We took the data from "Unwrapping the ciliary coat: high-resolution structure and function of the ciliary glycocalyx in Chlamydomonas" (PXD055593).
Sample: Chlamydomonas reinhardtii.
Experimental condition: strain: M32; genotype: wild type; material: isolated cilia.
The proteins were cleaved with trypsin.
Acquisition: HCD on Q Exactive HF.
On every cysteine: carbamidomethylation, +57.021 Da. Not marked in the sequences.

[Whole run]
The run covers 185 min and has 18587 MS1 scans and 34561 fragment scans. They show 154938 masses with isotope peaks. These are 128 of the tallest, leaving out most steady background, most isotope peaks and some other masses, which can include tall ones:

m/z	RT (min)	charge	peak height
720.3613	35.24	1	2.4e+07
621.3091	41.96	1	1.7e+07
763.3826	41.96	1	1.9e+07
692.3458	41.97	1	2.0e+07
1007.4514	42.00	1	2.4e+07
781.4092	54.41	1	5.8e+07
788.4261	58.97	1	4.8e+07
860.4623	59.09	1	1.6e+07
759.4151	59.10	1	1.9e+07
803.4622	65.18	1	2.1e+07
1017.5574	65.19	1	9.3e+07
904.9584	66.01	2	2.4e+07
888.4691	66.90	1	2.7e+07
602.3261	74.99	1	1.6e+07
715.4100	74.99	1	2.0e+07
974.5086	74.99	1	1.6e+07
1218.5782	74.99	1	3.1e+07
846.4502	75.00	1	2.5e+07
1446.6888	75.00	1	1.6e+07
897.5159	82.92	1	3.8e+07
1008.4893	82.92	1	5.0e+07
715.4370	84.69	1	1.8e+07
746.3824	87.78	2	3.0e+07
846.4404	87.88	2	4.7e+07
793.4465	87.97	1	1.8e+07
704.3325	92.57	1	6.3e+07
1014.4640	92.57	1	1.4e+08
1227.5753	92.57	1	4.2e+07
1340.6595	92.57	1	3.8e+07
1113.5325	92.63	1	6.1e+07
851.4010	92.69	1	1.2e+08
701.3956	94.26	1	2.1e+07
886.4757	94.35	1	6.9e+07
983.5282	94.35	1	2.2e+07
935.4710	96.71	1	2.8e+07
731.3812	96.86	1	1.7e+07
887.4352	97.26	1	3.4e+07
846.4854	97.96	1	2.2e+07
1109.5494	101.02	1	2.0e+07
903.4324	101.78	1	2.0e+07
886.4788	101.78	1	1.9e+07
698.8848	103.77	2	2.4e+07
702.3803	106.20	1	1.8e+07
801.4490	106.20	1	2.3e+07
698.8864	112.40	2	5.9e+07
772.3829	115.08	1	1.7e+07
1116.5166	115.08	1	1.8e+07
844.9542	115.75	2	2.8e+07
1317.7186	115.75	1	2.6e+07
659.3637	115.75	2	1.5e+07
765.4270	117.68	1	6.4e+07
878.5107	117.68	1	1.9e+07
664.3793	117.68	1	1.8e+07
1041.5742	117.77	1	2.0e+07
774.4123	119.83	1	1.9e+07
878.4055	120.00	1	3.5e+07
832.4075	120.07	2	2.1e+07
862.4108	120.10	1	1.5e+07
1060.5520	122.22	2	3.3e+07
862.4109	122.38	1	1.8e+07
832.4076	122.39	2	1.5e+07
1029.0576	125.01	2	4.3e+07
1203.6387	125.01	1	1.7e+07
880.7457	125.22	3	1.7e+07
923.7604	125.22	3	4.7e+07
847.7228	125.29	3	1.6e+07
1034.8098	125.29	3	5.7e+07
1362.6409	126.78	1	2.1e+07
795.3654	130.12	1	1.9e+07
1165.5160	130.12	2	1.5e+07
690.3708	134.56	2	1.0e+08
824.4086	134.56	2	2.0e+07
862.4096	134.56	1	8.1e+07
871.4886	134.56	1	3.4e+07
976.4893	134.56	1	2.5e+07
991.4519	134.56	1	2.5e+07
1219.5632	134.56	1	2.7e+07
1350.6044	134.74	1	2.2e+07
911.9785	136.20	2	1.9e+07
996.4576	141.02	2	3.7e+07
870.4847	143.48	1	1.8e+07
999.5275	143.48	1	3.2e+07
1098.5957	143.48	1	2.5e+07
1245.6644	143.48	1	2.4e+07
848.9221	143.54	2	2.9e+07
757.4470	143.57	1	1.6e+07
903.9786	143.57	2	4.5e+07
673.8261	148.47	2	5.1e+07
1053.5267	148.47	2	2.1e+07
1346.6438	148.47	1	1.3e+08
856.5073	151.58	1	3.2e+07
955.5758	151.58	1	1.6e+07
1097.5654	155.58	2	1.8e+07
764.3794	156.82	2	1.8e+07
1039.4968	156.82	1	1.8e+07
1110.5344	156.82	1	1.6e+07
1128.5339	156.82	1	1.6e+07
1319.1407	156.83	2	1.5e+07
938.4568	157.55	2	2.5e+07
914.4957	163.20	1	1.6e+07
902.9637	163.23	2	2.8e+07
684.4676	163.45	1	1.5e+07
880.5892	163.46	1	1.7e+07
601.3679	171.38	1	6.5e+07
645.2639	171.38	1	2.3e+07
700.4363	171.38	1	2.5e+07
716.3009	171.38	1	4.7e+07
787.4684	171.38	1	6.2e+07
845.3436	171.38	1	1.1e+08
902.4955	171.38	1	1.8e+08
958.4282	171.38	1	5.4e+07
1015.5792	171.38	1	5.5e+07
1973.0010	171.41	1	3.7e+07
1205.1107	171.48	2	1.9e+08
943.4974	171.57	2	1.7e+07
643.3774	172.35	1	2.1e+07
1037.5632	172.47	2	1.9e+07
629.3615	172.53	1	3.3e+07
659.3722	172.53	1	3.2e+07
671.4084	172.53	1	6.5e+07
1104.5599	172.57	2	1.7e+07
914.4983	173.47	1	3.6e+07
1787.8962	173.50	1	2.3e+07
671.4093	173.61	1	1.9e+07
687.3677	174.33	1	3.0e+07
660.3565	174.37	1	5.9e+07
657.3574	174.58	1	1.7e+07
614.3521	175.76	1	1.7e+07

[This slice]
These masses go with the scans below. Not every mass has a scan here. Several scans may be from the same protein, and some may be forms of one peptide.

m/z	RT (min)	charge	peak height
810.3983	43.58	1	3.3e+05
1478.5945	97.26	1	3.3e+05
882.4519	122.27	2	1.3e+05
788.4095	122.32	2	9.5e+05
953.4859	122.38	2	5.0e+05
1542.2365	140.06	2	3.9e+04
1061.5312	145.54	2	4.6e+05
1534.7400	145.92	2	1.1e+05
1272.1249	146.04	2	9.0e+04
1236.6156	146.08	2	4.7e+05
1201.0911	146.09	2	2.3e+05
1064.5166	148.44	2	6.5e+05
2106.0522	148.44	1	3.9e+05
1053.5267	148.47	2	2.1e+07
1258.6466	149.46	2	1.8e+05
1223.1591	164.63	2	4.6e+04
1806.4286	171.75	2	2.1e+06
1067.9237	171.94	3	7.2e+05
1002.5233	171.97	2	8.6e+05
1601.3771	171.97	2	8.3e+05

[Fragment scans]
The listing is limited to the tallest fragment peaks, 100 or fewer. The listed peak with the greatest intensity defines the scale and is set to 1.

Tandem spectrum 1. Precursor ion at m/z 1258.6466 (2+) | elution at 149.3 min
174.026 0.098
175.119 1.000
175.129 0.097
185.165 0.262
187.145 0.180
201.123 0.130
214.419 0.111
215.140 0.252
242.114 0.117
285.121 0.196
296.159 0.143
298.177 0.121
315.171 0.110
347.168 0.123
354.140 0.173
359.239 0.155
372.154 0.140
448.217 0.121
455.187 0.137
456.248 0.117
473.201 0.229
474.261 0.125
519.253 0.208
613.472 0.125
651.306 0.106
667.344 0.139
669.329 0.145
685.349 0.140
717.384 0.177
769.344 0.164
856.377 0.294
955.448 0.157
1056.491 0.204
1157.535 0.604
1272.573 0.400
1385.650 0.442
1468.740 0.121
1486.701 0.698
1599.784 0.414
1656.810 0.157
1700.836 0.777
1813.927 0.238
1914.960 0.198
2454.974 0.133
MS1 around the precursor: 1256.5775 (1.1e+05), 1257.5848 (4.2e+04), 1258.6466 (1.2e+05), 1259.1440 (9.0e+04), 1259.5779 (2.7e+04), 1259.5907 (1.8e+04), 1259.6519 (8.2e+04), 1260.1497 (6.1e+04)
Likeliest peptide: VLSGSGTTITLTLDTTVSSYATGDR
Reliability: firm
From: Uncharacterized protein (CHLRE_09g392867v5, A0A2K3DCH9)
Interpreted peaks:
175.119	y1+
185.165	a2+
187.145	int TI-CO
201.123	int LS
215.140	int TI
347.168	y3+
448.217	y4+
519.253	y5+
685.349	b8-H2O+
769.344	y7+
856.377	y8+
955.448	y9+
1056.491	y10+
1157.535	y11+
1272.573	y12+
1385.650	y13+
1486.701	y14+
1599.784	y15+
1700.836	y16+
1813.927	y17+
1914.960	y18+

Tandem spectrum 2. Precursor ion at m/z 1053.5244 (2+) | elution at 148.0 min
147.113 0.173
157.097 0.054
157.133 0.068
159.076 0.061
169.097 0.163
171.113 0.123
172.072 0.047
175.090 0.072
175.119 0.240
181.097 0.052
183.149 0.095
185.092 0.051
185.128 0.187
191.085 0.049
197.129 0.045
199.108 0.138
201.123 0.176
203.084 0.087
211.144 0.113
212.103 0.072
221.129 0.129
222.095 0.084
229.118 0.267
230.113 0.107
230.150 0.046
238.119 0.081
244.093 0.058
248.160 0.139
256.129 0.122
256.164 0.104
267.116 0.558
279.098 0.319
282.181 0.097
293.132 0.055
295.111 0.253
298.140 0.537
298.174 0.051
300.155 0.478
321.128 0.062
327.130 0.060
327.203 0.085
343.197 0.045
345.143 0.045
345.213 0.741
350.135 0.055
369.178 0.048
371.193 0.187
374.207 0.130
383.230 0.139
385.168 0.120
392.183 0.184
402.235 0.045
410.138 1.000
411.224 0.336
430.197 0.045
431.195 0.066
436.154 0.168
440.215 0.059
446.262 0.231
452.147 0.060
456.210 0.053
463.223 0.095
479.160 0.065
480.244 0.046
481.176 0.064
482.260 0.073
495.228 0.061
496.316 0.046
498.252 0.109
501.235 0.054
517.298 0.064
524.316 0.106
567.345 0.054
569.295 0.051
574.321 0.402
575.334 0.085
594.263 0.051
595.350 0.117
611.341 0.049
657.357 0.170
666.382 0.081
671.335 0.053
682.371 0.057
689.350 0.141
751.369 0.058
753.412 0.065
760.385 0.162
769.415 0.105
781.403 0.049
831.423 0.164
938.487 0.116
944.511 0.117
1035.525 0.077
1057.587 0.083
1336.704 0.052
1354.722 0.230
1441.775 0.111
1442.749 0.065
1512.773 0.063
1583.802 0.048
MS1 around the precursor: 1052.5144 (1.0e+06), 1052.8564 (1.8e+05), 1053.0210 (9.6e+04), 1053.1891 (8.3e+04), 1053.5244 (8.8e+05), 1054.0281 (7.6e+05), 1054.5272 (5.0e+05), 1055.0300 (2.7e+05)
Likeliest peptide: MYDLAASPAEILAADGATPTK
Reliability: firm
From: Uncharacterized protein (CHLRE_09g392867v5, A0A2K3DCH9)
Interpreted peaks:
147.113	y1+
212.103	int AAS-H2O
230.113	int AAS
230.150	y2-H2O+
238.119	int ASP-H2O
244.093	int ADG
248.160	y2+
256.129	int ASP
256.164	int LAA
267.116	a2+
295.111	b2+
298.140	int PAE
300.155	int DLA
327.203	y3-H2O+
343.197	int LAAS
345.143	int DGAT
345.213	y3+
371.193	int DLAA
392.183	int YDL
410.138	b3+
411.224	int PAEI
446.262	y4+
517.298	y5+
574.321	y6+
594.263	b5+
671.335	y7-H2O+
689.350	y7+
760.385	y8+
831.423	y9+
944.511	y10+
1057.587	y11+
1336.704	y14-H2O+
1354.722	y14+
1512.773	y16+

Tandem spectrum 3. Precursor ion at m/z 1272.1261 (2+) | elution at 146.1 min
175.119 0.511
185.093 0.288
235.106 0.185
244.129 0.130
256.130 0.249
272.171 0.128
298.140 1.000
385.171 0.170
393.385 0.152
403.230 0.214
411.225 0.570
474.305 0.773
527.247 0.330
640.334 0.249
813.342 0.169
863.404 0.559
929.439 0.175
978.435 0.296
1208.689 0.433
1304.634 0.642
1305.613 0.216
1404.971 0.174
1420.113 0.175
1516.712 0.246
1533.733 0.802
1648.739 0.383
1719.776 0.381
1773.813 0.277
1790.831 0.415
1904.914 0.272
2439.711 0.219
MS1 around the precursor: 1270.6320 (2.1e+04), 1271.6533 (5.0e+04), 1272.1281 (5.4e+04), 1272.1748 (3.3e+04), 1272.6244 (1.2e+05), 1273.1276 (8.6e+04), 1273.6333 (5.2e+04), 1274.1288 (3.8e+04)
Likeliest peptide: AASPAEILAADGATPTKDNCDSVIR
Reliability: good
From: Uncharacterized protein (CHLRE_09g392867v5, A0A2K3DCH9)
Interpreted peaks:
175.119	y1+
185.093	int SP
244.129	int KD
256.130	int ASP
298.140	int PAE
385.171	int SPAE
411.225	int PAEI
474.305	y4+
527.247	b6+
640.334	b7+
863.404	y7+
978.435	y8+
1304.634	y11+
1516.712	y14-NH3+
1533.733	y14+
1719.776	y16+
1773.813	y17-NH3+
1790.831	y17+

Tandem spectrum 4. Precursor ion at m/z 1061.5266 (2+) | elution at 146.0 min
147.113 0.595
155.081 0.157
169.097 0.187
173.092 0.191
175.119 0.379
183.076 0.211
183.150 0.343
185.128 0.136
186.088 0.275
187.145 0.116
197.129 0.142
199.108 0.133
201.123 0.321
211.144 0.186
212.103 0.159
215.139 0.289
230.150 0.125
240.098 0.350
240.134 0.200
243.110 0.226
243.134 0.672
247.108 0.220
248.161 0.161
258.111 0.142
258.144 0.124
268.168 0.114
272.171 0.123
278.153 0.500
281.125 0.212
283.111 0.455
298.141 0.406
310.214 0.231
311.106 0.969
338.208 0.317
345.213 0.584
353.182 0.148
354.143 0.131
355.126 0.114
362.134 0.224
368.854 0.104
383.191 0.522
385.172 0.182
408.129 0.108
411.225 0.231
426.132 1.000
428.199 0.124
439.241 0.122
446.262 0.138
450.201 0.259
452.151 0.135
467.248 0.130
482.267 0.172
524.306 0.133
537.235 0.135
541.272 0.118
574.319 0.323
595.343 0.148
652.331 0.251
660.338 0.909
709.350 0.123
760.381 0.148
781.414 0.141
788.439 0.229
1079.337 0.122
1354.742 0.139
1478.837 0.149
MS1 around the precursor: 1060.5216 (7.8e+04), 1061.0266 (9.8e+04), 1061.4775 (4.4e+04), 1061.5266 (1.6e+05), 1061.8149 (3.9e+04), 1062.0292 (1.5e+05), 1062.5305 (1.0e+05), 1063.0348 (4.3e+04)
Relative to scan 2, the neutral mass is about 16.00 Da heavier. Shared peaks include scan 2's y1+, y2+, y3+, y4+, y6+ and y8+. Shifted by that mass: that scan's b2+ to 311.106, b3+ to 426.132.
Likeliest peptide: M(ox)YDLAASPAEILAADGATPTK
Reliability: good
From: Uncharacterized protein (CHLRE_09g392867v5, A0A2K3DCH9)
Interpreted peaks:
147.113	y1+
230.150	y2-H2O+
247.108	b2-CH4SO+
248.161	y2+
258.111	int AAD
283.111	a2+
298.141	int PAE
311.106	b2+
345.213	y3+
362.134	b3-CH4SO+
385.172	int SPAE
411.225	int PAEI
426.132	b3+
446.262	y4+
524.306	int PAEIL
574.319	y6+
595.343	int PAEILA
760.381	y8+

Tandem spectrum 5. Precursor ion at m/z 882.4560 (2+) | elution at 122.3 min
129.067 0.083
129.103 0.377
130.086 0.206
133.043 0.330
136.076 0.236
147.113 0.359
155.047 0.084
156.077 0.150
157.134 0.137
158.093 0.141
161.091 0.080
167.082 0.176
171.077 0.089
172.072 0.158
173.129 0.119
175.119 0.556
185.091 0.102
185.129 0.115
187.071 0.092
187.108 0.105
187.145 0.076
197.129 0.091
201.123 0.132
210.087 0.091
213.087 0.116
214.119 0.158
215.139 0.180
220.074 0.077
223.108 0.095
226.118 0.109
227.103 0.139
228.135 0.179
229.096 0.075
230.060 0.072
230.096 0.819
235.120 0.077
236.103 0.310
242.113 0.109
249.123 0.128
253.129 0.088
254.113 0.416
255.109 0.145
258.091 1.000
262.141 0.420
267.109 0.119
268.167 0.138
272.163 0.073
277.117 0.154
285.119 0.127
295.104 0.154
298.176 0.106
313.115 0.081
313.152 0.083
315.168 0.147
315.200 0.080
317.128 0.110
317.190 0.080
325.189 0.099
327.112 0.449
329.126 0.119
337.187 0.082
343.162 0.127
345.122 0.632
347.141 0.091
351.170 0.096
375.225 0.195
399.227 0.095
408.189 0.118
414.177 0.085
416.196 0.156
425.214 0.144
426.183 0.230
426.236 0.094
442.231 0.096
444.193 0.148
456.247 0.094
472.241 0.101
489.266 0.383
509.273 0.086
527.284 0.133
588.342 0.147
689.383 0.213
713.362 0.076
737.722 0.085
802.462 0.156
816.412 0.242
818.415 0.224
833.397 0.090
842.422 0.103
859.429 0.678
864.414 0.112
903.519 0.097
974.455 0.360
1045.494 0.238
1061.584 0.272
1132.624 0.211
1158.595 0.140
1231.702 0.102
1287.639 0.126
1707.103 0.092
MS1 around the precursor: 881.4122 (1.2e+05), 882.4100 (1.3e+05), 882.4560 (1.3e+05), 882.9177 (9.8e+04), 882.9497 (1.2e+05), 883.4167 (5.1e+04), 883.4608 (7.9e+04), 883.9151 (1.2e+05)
Likeliest peptide: TSPCSVAGTTLTVNLDK
Reliability: firm
From: Uncharacterized protein (CHLRE_09g392867v5, A0A2K3DCH9)
Interpreted peaks:
129.103	y1-H2O+
130.086	y1-NH3+
133.043	Imm-C(cam)
147.113	y1+
161.091	a2+
171.077	b2-H2O+
262.141	y2+
375.225	y3+
472.241	y4-NH3+
489.266	y4+
588.342	y5+
689.383	y6+
802.462	y7+
903.519	y8+
1061.584	y10+
1132.624	y11+
1231.702	y12+

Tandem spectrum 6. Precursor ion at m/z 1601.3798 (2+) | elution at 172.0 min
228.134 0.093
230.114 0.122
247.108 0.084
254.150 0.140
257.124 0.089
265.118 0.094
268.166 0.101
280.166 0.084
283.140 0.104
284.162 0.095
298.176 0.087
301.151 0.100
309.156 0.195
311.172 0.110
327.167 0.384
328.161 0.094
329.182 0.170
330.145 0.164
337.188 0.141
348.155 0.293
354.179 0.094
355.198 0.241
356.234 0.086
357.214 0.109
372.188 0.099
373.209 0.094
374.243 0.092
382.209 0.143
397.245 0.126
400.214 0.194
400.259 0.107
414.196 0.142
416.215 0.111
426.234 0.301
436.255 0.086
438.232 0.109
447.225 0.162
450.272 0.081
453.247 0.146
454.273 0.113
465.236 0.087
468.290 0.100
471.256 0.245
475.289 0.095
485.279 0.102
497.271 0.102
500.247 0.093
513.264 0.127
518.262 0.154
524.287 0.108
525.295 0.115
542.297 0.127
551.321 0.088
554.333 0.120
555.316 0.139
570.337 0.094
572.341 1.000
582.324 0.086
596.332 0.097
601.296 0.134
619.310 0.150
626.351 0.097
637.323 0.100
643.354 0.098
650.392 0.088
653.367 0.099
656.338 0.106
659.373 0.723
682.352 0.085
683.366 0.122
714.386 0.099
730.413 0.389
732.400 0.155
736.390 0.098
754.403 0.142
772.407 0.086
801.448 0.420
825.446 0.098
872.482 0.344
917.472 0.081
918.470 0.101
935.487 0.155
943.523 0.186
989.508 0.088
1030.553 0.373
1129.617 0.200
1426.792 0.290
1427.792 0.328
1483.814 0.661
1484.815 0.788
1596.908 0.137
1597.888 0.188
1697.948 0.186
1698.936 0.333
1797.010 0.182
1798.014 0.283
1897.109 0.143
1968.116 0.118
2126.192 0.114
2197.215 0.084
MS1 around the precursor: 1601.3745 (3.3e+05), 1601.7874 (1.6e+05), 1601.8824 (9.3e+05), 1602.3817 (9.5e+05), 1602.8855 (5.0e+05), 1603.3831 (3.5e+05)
Likeliest peptide: YTTVATLNAAASAAVVTIGPSIVSAAAASPTQVK
Reliability: firm
From: Uncharacterized protein (CHLRE_09g392867v5, A0A2K3DCH9)
Interpreted peaks:
228.134	int LN
230.114	int TQ
247.108	b2-H2O+
257.124	int NAA
265.118	b2+
268.166	int IGP
280.166	int PSI-H2O
298.176	int PSI
301.151	int AAAS
309.156	int PTQ-H2O
311.172	int TLN-H2O
327.167	int PTQ
328.161	int NAAA
329.182	int TLN
348.155	b3-H2O+
355.198	int IGPS
357.214	y3-NH3+
373.209	int TTVA
374.243	y3+
397.245	int PSIV
414.196	int SPTQ
426.234	int PTQV
447.225	b4-H2O+
465.236	b4+
475.289	y4+
518.262	b5-H2O+
554.333	y5-H2O+
555.316	y5-NH3+
572.341	y5+
619.310	b6-H2O+
637.323	b6+
659.373	y6+
730.413	y7+
732.400	b7-H2O+
801.448	y8+
872.482	y9+
917.472	b9-H2O+
918.470	b9-NH3+
935.487	b9+
943.523	y10+
1030.553	y11+
1129.617	y12+
1426.792	y15+
1427.792	y15+ M+1
1483.814	y16+
1484.815	y16+ M+1
1596.908	y17+
1697.948	y18+
1797.010	y19+
1798.014	y19+ M+1

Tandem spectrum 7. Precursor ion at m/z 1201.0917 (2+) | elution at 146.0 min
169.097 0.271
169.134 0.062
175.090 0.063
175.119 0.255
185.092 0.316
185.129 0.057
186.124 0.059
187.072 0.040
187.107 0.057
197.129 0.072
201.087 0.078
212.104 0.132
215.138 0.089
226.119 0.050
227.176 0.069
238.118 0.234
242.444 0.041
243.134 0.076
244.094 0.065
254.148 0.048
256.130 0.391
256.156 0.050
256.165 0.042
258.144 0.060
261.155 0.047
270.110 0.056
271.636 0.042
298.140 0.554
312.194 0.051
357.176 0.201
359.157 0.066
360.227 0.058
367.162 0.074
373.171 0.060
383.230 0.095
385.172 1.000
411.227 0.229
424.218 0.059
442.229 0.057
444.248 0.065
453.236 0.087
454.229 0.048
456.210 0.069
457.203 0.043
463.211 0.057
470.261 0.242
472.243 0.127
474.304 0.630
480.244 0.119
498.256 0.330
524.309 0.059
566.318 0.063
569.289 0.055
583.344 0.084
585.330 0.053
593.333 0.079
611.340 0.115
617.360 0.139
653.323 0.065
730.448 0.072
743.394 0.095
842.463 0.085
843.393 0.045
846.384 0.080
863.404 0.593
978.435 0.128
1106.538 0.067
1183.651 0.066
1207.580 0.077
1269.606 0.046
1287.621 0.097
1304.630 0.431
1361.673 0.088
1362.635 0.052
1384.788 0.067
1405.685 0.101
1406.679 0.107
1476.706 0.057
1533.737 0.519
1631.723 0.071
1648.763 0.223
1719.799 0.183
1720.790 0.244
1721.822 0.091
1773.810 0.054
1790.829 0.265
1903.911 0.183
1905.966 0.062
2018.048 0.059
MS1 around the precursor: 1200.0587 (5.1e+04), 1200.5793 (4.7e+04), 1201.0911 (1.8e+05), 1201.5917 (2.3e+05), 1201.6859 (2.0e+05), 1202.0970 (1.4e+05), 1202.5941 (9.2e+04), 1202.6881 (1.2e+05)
Compared with scan 3, this peptide measures about 142.07 Da lighter. Shared peaks include scan 3's y1+, y4+, y7+, y8+, y11+, y14+, y16+ and y17+. Shifted by that mass: that scan's b6+ to 385.172 (b4+ here), b7+ to 498.256 (b5+ here).
Likeliest peptide: SPAEILAADGATPTKDNCDSVIR
Reliability: firm
From: Uncharacterized protein (CHLRE_09g392867v5, A0A2K3DCH9)
Interpreted peaks:
169.097	int PA
175.119	y1+
185.092	b2+
185.129	int LA
187.072	int AD
187.107	int SV
201.087	int AE
215.138	int EI-CO
227.176	int IL
238.118	b3-H2O+
243.134	int EI
244.094	int ADG
256.130	b3+
256.165	int LAA
298.140	int PAE
357.176	a4+
367.162	b4-H2O+
385.172	b4+
411.227	int PAEI
442.229	int PTKD
470.261	a5+
474.304	y4+
480.244	b5-H2O+
498.256	b5+
524.309	int PAEIL
583.344	a6+
593.333	b6-H2O+
611.340	b6+
846.384	y7-NH3+
863.404	y7+
978.435	y8+
1106.538	y9+
1207.580	y10+
1304.630	y11+
1405.685	y12+
1406.679	y12+ M+1
1476.706	y13+
1533.737	y14+
1631.723	y15-NH3+
1648.763	y15+
1719.799	y16+
1720.790	y16+ M+1
1773.810	y17-NH3+
1790.829	y17+
1903.911	y18+

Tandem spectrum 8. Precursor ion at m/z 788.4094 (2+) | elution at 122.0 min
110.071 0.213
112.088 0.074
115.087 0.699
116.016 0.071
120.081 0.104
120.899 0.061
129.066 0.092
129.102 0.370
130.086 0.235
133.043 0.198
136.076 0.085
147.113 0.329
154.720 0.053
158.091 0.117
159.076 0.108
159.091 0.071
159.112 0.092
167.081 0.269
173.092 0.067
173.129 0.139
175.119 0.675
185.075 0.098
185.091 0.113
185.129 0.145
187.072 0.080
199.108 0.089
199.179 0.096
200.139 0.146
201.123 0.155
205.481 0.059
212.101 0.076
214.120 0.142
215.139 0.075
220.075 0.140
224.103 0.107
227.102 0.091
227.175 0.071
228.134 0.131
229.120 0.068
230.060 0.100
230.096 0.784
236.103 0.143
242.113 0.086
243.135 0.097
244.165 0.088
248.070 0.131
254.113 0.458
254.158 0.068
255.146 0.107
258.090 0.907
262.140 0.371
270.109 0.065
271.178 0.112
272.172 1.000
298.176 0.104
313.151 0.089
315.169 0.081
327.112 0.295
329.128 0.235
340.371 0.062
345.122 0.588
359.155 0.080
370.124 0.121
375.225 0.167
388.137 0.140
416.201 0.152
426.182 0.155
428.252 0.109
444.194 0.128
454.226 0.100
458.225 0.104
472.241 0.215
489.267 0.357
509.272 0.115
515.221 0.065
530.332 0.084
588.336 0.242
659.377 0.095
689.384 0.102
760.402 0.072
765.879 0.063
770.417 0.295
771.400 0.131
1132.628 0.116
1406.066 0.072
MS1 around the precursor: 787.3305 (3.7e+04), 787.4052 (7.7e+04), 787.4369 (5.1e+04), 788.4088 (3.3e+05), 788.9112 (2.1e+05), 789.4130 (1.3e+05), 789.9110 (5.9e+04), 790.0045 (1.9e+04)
Relative to scan 5, the neutral mass is about 188.09 Da lighter. The peaks in common include that scan's y1+, y2+, y3+, y4+, y5+, y6+ and y11+.
Likeliest peptide: PCSVAGTTLTVNLDK
Reliability: firm
From: Uncharacterized protein (CHLRE_09g392867v5, A0A2K3DCH9)
Interpreted peaks:
129.102	y1-H2O+
130.086	y1-NH3+
133.043	Imm-C(cam)
147.113	y1+
228.134	int VAG
230.096	a2+
258.090	b2+
262.140	y2+
315.169	int TVN
327.112	b3-H2O+
345.122	b3+
375.225	y3+
426.182	b4-H2O+
428.252	int LTVN
444.194	b4+
472.241	y4-NH3+
489.267	y4+
588.336	y5+
689.384	y6+
1132.628	y11+

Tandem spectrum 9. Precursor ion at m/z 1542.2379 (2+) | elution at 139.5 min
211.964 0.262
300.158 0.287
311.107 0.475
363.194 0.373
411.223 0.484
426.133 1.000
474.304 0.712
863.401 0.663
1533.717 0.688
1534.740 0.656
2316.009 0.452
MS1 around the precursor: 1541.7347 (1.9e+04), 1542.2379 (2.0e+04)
Likeliest peptide: M(ox)YDLAASPAEILAADGATPTKDNCDSVIR as its M+2 isotope
Reliability: tentative
From: Uncharacterized protein (CHLRE_09g392867v5, A0A2K3DCH9), if the peptide is right
Interpreted peaks:
300.158	int DLA
311.107	b2+
411.223	int PAEI
426.133	b3+
474.304	y4+
863.401	y7+
1533.717	y14+

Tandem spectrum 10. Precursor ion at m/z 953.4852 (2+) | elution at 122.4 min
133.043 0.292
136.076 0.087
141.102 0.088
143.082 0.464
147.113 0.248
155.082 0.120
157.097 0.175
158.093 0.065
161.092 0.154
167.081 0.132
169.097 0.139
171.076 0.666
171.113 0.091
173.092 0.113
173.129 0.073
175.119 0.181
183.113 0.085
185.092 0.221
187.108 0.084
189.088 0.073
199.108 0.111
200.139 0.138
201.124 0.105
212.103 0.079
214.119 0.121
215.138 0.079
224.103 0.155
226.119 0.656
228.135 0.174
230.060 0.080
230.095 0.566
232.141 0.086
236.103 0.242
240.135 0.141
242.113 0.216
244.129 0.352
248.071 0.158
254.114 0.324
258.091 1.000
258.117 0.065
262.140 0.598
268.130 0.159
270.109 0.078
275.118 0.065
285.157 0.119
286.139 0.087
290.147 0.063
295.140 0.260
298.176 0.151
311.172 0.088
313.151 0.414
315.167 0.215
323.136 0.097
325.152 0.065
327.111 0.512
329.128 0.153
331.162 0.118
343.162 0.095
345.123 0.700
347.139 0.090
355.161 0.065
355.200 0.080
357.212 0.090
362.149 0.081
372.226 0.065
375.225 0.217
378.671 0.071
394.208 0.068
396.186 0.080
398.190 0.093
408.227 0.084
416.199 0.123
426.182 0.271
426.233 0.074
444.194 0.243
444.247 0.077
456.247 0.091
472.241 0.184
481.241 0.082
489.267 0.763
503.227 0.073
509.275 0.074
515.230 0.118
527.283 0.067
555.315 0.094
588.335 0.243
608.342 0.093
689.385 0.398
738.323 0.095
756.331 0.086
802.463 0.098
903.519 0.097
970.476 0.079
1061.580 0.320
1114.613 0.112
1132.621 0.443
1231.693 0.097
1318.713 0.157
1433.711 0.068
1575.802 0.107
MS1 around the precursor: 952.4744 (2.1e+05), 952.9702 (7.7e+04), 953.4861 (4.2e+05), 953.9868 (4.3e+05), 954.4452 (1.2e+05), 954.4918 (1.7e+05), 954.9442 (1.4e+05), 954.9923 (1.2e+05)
Against scan 5, the neutral mass is about 142.06 Da heavier. The peaks in common include that scan's y4+, y5+, y6+, y7+, y8+, y10+, y11+ and y12+.
Likeliest peptide: AATSPCSVAGTTLTVNLDK
Reliability: firm
From: Uncharacterized protein (CHLRE_09g392867v5, A0A2K3DCH9)
Interpreted peaks:
133.043	Imm-C(cam)
143.082	b2+
147.113	y1+
226.119	b3-H2O+
228.135	int VAG
244.129	b3+
262.140	y2+
268.130	int TSP-H2O
286.139	int TSP
313.151	b4-H2O+
315.167	int TVN
327.111	int SPC-H2O
329.128	int CSV-H2O
331.162	b4+
343.162	int NLD
345.123	int SPC
347.139	int CSV
357.212	y3-H2O+
375.225	y3+
444.194	int PCSV
472.241	y4-NH3+
489.267	y4+
515.230	int PCSVA
588.335	y5+
689.385	y6+
756.331	b8-H2O+
802.463	y7+
903.519	y8+
1061.580	y10+
1114.613	y11-H2O+
1132.621	y11+
1231.693	y12+
1318.713	y13+
1575.802	y15+

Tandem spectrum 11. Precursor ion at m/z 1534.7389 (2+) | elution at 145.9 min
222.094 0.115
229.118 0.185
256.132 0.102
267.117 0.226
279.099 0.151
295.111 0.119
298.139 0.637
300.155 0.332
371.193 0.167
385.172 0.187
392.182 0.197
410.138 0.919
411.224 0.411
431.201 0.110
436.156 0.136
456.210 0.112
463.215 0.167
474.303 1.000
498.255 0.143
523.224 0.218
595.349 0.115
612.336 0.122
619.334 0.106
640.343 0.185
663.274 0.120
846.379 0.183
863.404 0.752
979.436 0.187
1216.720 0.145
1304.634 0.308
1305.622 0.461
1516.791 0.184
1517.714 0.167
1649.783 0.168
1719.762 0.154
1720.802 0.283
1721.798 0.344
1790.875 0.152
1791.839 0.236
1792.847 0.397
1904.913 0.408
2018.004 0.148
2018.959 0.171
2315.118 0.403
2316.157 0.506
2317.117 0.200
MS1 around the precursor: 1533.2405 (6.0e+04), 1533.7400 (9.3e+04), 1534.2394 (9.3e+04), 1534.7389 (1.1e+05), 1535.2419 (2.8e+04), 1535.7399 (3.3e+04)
Likeliest peptide: MYDLAASPAEILAADGATPTKDN(deam)CDSVIR as its M+2 isotope
Reliability: good
From: Uncharacterized protein (CHLRE_09g392867v5, A0A2K3DCH9)
Interpreted peaks:
256.132	int ASP
267.117	a2+
295.111	b2+
298.139	int PAE
300.155	int DLA
371.193	int DLAA
385.172	int SPAE
392.182	int YDL
410.138	b3+
411.224	int PAEI
474.303	y4+
523.224	b4+
595.349	int PAEILA
846.379	y7-H2O+
1305.622	y11+
1517.714	y14-NH3+
1720.802	y16+
1721.798	y16+ M+1
1791.839	y17+
1792.847	y17+ M+1
1904.913	y18+
2018.004	y19+
2315.118	y22+

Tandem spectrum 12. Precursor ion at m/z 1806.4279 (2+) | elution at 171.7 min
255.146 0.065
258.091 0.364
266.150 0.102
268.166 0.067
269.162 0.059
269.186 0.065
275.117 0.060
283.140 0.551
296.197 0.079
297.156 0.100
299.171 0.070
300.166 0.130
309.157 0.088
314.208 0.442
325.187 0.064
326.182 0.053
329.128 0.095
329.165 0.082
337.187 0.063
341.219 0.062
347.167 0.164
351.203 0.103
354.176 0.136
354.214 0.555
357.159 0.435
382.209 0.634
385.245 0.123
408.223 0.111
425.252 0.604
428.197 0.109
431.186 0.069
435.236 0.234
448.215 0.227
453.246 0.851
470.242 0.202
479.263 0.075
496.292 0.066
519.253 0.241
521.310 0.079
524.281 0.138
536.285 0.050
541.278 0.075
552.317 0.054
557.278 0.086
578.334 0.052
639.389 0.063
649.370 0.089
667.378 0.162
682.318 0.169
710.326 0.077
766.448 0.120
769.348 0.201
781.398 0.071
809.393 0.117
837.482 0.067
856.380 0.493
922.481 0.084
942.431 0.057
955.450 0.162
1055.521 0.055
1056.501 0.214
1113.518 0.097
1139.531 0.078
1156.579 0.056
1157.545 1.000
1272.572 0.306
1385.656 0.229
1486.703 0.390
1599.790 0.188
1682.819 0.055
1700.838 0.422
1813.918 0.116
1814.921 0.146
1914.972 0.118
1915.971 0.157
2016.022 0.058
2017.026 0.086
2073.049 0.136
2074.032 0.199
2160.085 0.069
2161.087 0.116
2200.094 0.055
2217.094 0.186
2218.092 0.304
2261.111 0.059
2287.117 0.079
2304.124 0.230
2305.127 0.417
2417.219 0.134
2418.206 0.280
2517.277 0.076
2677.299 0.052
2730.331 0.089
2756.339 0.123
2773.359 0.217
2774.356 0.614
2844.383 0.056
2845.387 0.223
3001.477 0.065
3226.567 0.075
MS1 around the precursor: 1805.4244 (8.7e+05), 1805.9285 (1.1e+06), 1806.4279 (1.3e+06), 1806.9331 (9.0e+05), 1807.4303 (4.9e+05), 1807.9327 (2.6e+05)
Likeliest peptide: TLVAPGAGVAPCVLSGSGTTITLTLDTTVSSYATGDR as its M+2 isotope
Reliability: firm
From: Uncharacterized protein (CHLRE_09g392867v5, A0A2K3DCH9)
Interpreted peaks:
258.091	int PC
268.166	int VAP
283.140	int PGAG
296.197	b3-H2O+
297.156	int APGA
299.171	int AGVA
314.208	b3+
325.187	int VAPG
329.128	int APC
347.167	y3+
357.159	int PCV
382.209	int PGAGV
385.245	b4+
428.197	int VAPC
431.186	y4-NH3+
448.215	y4+
453.246	int PGAGVA
470.242	int PCVL
519.253	y5+
521.310	b6-H2O+
557.278	int PCVLS
649.370	b8-H2O+
667.378	b8+
682.318	y6+
766.448	b9+
769.348	y7+
837.482	b10+
856.380	y8+
955.450	y9+
1056.501	y10+
1139.531	y11-H2O+
1157.545	y11+
1272.572	y12+
1385.656	y13+
1486.703	y14+
1599.790	y15+
1682.819	y16-H2O+
1700.838	y16+
1813.918	y17+
1814.921	y17+ M+1
1914.972	y18+
1915.971	y18+ M+1
2016.022	y19+
2017.026	y19+ M+1
2073.049	y20+
2160.085	y21+
2161.087	y21+ M+1
2217.094	y22+
2218.092	y22+ M+1
2287.117	y23-NH3+
2304.124	y23+
2305.127	y23+ M+1
2417.219	y24+
2418.206	y24+ M+1
2756.339	y27-NH3+
2773.359	y27+
2774.356	y27+ M+1
2844.383	y28+
2845.387	y28+ M+1

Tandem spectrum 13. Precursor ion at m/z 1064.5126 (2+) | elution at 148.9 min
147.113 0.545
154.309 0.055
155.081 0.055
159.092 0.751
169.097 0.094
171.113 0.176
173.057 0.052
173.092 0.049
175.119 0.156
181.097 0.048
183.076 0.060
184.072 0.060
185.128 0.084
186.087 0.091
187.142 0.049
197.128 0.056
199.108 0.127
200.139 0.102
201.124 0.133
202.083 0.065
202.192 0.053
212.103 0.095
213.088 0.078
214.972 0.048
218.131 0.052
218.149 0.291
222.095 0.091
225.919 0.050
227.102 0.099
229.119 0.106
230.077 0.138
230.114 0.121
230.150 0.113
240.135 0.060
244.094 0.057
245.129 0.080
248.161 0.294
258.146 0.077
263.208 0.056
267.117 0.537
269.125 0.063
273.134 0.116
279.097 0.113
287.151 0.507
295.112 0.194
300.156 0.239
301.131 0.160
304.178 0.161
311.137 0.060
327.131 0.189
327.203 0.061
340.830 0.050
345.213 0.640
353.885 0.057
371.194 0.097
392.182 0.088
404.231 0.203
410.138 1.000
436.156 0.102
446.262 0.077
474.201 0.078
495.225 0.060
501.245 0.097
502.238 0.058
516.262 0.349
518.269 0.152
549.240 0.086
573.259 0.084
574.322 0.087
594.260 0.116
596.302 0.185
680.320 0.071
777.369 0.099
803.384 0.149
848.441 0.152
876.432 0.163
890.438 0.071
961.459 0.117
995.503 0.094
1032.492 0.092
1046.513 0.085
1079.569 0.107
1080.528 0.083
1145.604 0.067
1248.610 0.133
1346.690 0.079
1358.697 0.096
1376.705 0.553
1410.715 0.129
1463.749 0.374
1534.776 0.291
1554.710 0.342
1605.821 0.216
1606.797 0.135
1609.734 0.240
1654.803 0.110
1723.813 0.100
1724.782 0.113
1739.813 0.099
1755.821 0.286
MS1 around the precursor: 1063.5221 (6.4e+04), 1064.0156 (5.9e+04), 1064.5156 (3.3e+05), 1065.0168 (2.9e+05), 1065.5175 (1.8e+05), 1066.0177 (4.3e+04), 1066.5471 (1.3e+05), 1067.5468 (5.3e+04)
Relative to scan 2, the neutral mass is about 21.98 Da heavier. Shared peaks include that scan's b2+, b3+, b5+, y1+, y2+, y3+, y4+ and y6+. Moved by the same mass: that scan's y11+ to 1079.569, y14+ to 1376.705, y16+ to 1534.776.
Likeliest peptide: MYDLAASPAEILAADGATPTK with a sodium ion in place of a proton (+21.982 Da); the site is not settled
Reliability: good
From: Uncharacterized protein (CHLRE_09g392867v5, A0A2K3DCH9)
Interpreted peaks:
147.113	y1+
212.103	int AAS-H2O
230.114	int AAS
230.150	y2-H2O+
248.161	y2+
267.117	a2+
295.112	b2+
300.156	int DLA
327.203	y3-H2O+
345.213	y3+
371.194	int DLAA
392.182	int YDL
410.138	b3+
446.262	y4+
574.322	y6+
594.260	b5+
596.302	y12-NH3++
1079.569	y11+
1358.697	y14-H2O+
1376.705	y14+
1463.749	y15+
1534.776	y16+
1554.710	b15+
1605.821	y17+

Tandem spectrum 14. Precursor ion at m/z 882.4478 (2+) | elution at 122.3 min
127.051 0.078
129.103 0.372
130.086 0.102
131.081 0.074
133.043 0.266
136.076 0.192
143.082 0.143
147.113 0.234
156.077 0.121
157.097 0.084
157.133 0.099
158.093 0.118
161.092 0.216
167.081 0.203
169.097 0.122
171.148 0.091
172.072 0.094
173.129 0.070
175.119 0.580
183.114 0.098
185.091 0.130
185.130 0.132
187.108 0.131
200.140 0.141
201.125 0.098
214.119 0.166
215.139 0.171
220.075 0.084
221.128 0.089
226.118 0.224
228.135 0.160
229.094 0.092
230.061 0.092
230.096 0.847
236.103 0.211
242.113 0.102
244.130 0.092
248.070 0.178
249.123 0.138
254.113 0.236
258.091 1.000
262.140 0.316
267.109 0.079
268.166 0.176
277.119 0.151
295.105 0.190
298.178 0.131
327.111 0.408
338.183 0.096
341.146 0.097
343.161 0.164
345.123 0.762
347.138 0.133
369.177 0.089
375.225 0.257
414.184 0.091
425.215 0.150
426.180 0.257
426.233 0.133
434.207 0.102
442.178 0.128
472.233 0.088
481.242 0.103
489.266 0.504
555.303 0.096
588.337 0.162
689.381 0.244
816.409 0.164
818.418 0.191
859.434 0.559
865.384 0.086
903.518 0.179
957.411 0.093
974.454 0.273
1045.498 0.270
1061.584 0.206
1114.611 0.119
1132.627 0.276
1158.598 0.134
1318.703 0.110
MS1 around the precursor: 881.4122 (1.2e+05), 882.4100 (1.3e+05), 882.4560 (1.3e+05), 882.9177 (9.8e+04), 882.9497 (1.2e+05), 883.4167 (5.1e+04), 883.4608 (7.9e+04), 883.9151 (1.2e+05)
Same precursor as scan 5 and at about the same time. Shared peaks include that scan's y2+, y3+, y4+, y5+, y6+, y8+, y10+ and y11+.
Likeliest peptide: TSPCSVAGTTLTVNLDK
Reliability: firm
From: Uncharacterized protein (CHLRE_09g392867v5, A0A2K3DCH9)
Interpreted peaks:
129.103	y1-H2O+
130.086	y1-NH3+
133.043	Imm-C(cam)
147.113	y1+
161.092	a2+
244.130	y2-H2O+
262.140	y2+
375.225	y3+
472.233	y4-NH3+
489.266	y4+
588.337	y5+
689.381	y6+
903.518	y8+
1061.584	y10+
1114.611	y11-H2O+
1132.627	y11+
1318.703	y13+

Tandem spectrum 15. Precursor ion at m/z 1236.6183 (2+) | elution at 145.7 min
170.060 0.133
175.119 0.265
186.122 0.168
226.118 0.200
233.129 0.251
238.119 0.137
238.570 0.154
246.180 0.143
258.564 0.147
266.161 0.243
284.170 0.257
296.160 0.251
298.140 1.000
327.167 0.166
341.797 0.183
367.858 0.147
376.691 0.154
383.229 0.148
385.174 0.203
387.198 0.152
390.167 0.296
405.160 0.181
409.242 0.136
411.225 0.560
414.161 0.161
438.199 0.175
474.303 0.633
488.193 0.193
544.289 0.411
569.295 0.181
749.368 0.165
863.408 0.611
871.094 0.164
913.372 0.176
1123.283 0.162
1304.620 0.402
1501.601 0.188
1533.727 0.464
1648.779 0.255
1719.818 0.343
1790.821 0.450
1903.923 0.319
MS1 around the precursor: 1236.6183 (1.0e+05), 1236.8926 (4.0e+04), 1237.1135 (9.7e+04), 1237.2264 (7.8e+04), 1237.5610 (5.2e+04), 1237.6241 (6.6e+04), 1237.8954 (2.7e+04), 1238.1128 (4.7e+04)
Against scan 3, this peptide measures about 71.02 Da lighter. Recurring here: scan 3's y1+, y4+, y7+, y11+, y14+ and y17+. Moved by the same mass: that scan's y16+ to 1648.779 (y15+ here).
Likeliest peptide: ASPAEILAADGATPTKDNCDSVIR
Reliability: good
From: Uncharacterized protein (CHLRE_09g392867v5, A0A2K3DCH9)
Interpreted peaks:
175.119	y1+
238.119	b3-H2O+
298.140	int PAE
327.167	b4+
385.174	int SPAE
411.225	int PAEI
438.199	b5-H2O+
474.303	y4+
569.295	b6+
749.368	y6+
863.408	y7+
1304.620	y11+
1533.727	y14+
1648.779	y15+
1719.818	y16+
1790.821	y17+
1903.923	y18+

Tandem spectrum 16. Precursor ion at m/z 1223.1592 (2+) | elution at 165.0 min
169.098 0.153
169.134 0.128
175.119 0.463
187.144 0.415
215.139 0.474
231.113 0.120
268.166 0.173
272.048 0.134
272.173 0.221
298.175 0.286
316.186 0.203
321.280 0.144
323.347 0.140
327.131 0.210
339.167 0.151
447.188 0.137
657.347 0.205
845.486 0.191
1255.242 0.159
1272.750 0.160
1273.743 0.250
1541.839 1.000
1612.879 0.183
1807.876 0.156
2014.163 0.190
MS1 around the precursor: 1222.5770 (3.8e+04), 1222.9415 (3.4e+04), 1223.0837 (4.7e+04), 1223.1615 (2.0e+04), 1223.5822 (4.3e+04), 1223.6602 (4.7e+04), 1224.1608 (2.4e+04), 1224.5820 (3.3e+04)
Likeliest peptide: TLTLAADFAPGDTVNIASGQTLLR
Reliability: good
From: Uncharacterized protein (CHLRE_09g392867v5, A0A2K3DCH9)
Interpreted peaks:
169.098	int AP
175.119	y1+
187.144	a2+
215.139	b2+
298.175	b3-H2O+
316.186	b3+
845.486	y8+
1272.750	y12+
1273.743	y12+ M+1
1541.839	y15+
1612.879	y16+

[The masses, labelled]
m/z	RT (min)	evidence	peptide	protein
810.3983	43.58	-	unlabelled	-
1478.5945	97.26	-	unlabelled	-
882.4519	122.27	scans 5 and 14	TSPCSVAGTTLTVNLDK	Uncharacterized protein (A0A2K3DCH9)
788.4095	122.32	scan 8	PCSVAGTTLTVNLDK	Uncharacterized protein (A0A2K3DCH9)
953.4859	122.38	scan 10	AATSPCSVAGTTLTVNLDK	Uncharacterized protein (A0A2K3DCH9)
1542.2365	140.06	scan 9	M(ox)YDLAASPAEILAADGATPTKDNCDSVIR as its M+2 isotope (uncertain)	Uncharacterized protein (A0A2K3DCH9), if the peptide is right
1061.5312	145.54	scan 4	M(ox)YDLAASPAEILAADGATPTK	Uncharacterized protein (A0A2K3DCH9)
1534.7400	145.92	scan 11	MYDLAASPAEILAADGATPTKDN(deam)CDSVIR as its M+2 isotope	Uncharacterized protein (A0A2K3DCH9)
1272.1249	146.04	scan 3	AASPAEILAADGATPTKDNCDSVIR	Uncharacterized protein (A0A2K3DCH9)
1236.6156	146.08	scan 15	ASPAEILAADGATPTKDNCDSVIR	Uncharacterized protein (A0A2K3DCH9)
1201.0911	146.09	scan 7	SPAEILAADGATPTKDNCDSVIR	Uncharacterized protein (A0A2K3DCH9)
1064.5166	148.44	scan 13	MYDLAASPAEILAADGATPTK with a sodium ion in place of a proton (+21.982 Da); the site is not settled	Uncharacterized protein (A0A2K3DCH9)
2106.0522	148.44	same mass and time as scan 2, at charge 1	MYDLAASPAEILAADGATPTK	Uncharacterized protein (A0A2K3DCH9)
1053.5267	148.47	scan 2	MYDLAASPAEILAADGATPTK	Uncharacterized protein (A0A2K3DCH9)
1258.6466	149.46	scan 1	VLSGSGTTITLTLDTTVSSYATGDR	Uncharacterized protein (A0A2K3DCH9)
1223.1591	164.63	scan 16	TLTLAADFAPGDTVNIASGQTLLR	Uncharacterized protein (A0A2K3DCH9)
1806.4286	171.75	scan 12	TLVAPGAGVAPCVLSGSGTTITLTLDTTVSSYATGDR as its M+2 isotope	Uncharacterized protein (A0A2K3DCH9)
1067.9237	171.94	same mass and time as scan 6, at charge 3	YTTVATLNAAASAAVVTIGPSIVSAAAASPTQVK	Uncharacterized protein (A0A2K3DCH9)
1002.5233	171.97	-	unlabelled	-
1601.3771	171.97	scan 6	YTTVATLNAAASAAVVTIGPSIVSAAAASPTQVK	Uncharacterized protein (A0A2K3DCH9)

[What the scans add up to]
- Scans 1, 2, 3, 4, 5, 6, 7, 8, 10, 11, 12, 13, 14, 15 and 16: 12 peptides of Uncharacterized protein (CHLRE_09g392867v5, A0A2K3DCH9). These scans cover residues 2794-2817, 2869-2897, 2908-2944, 2971-3004 and 3036-3054 of its 4389 residues. Scan 9 may belong here too.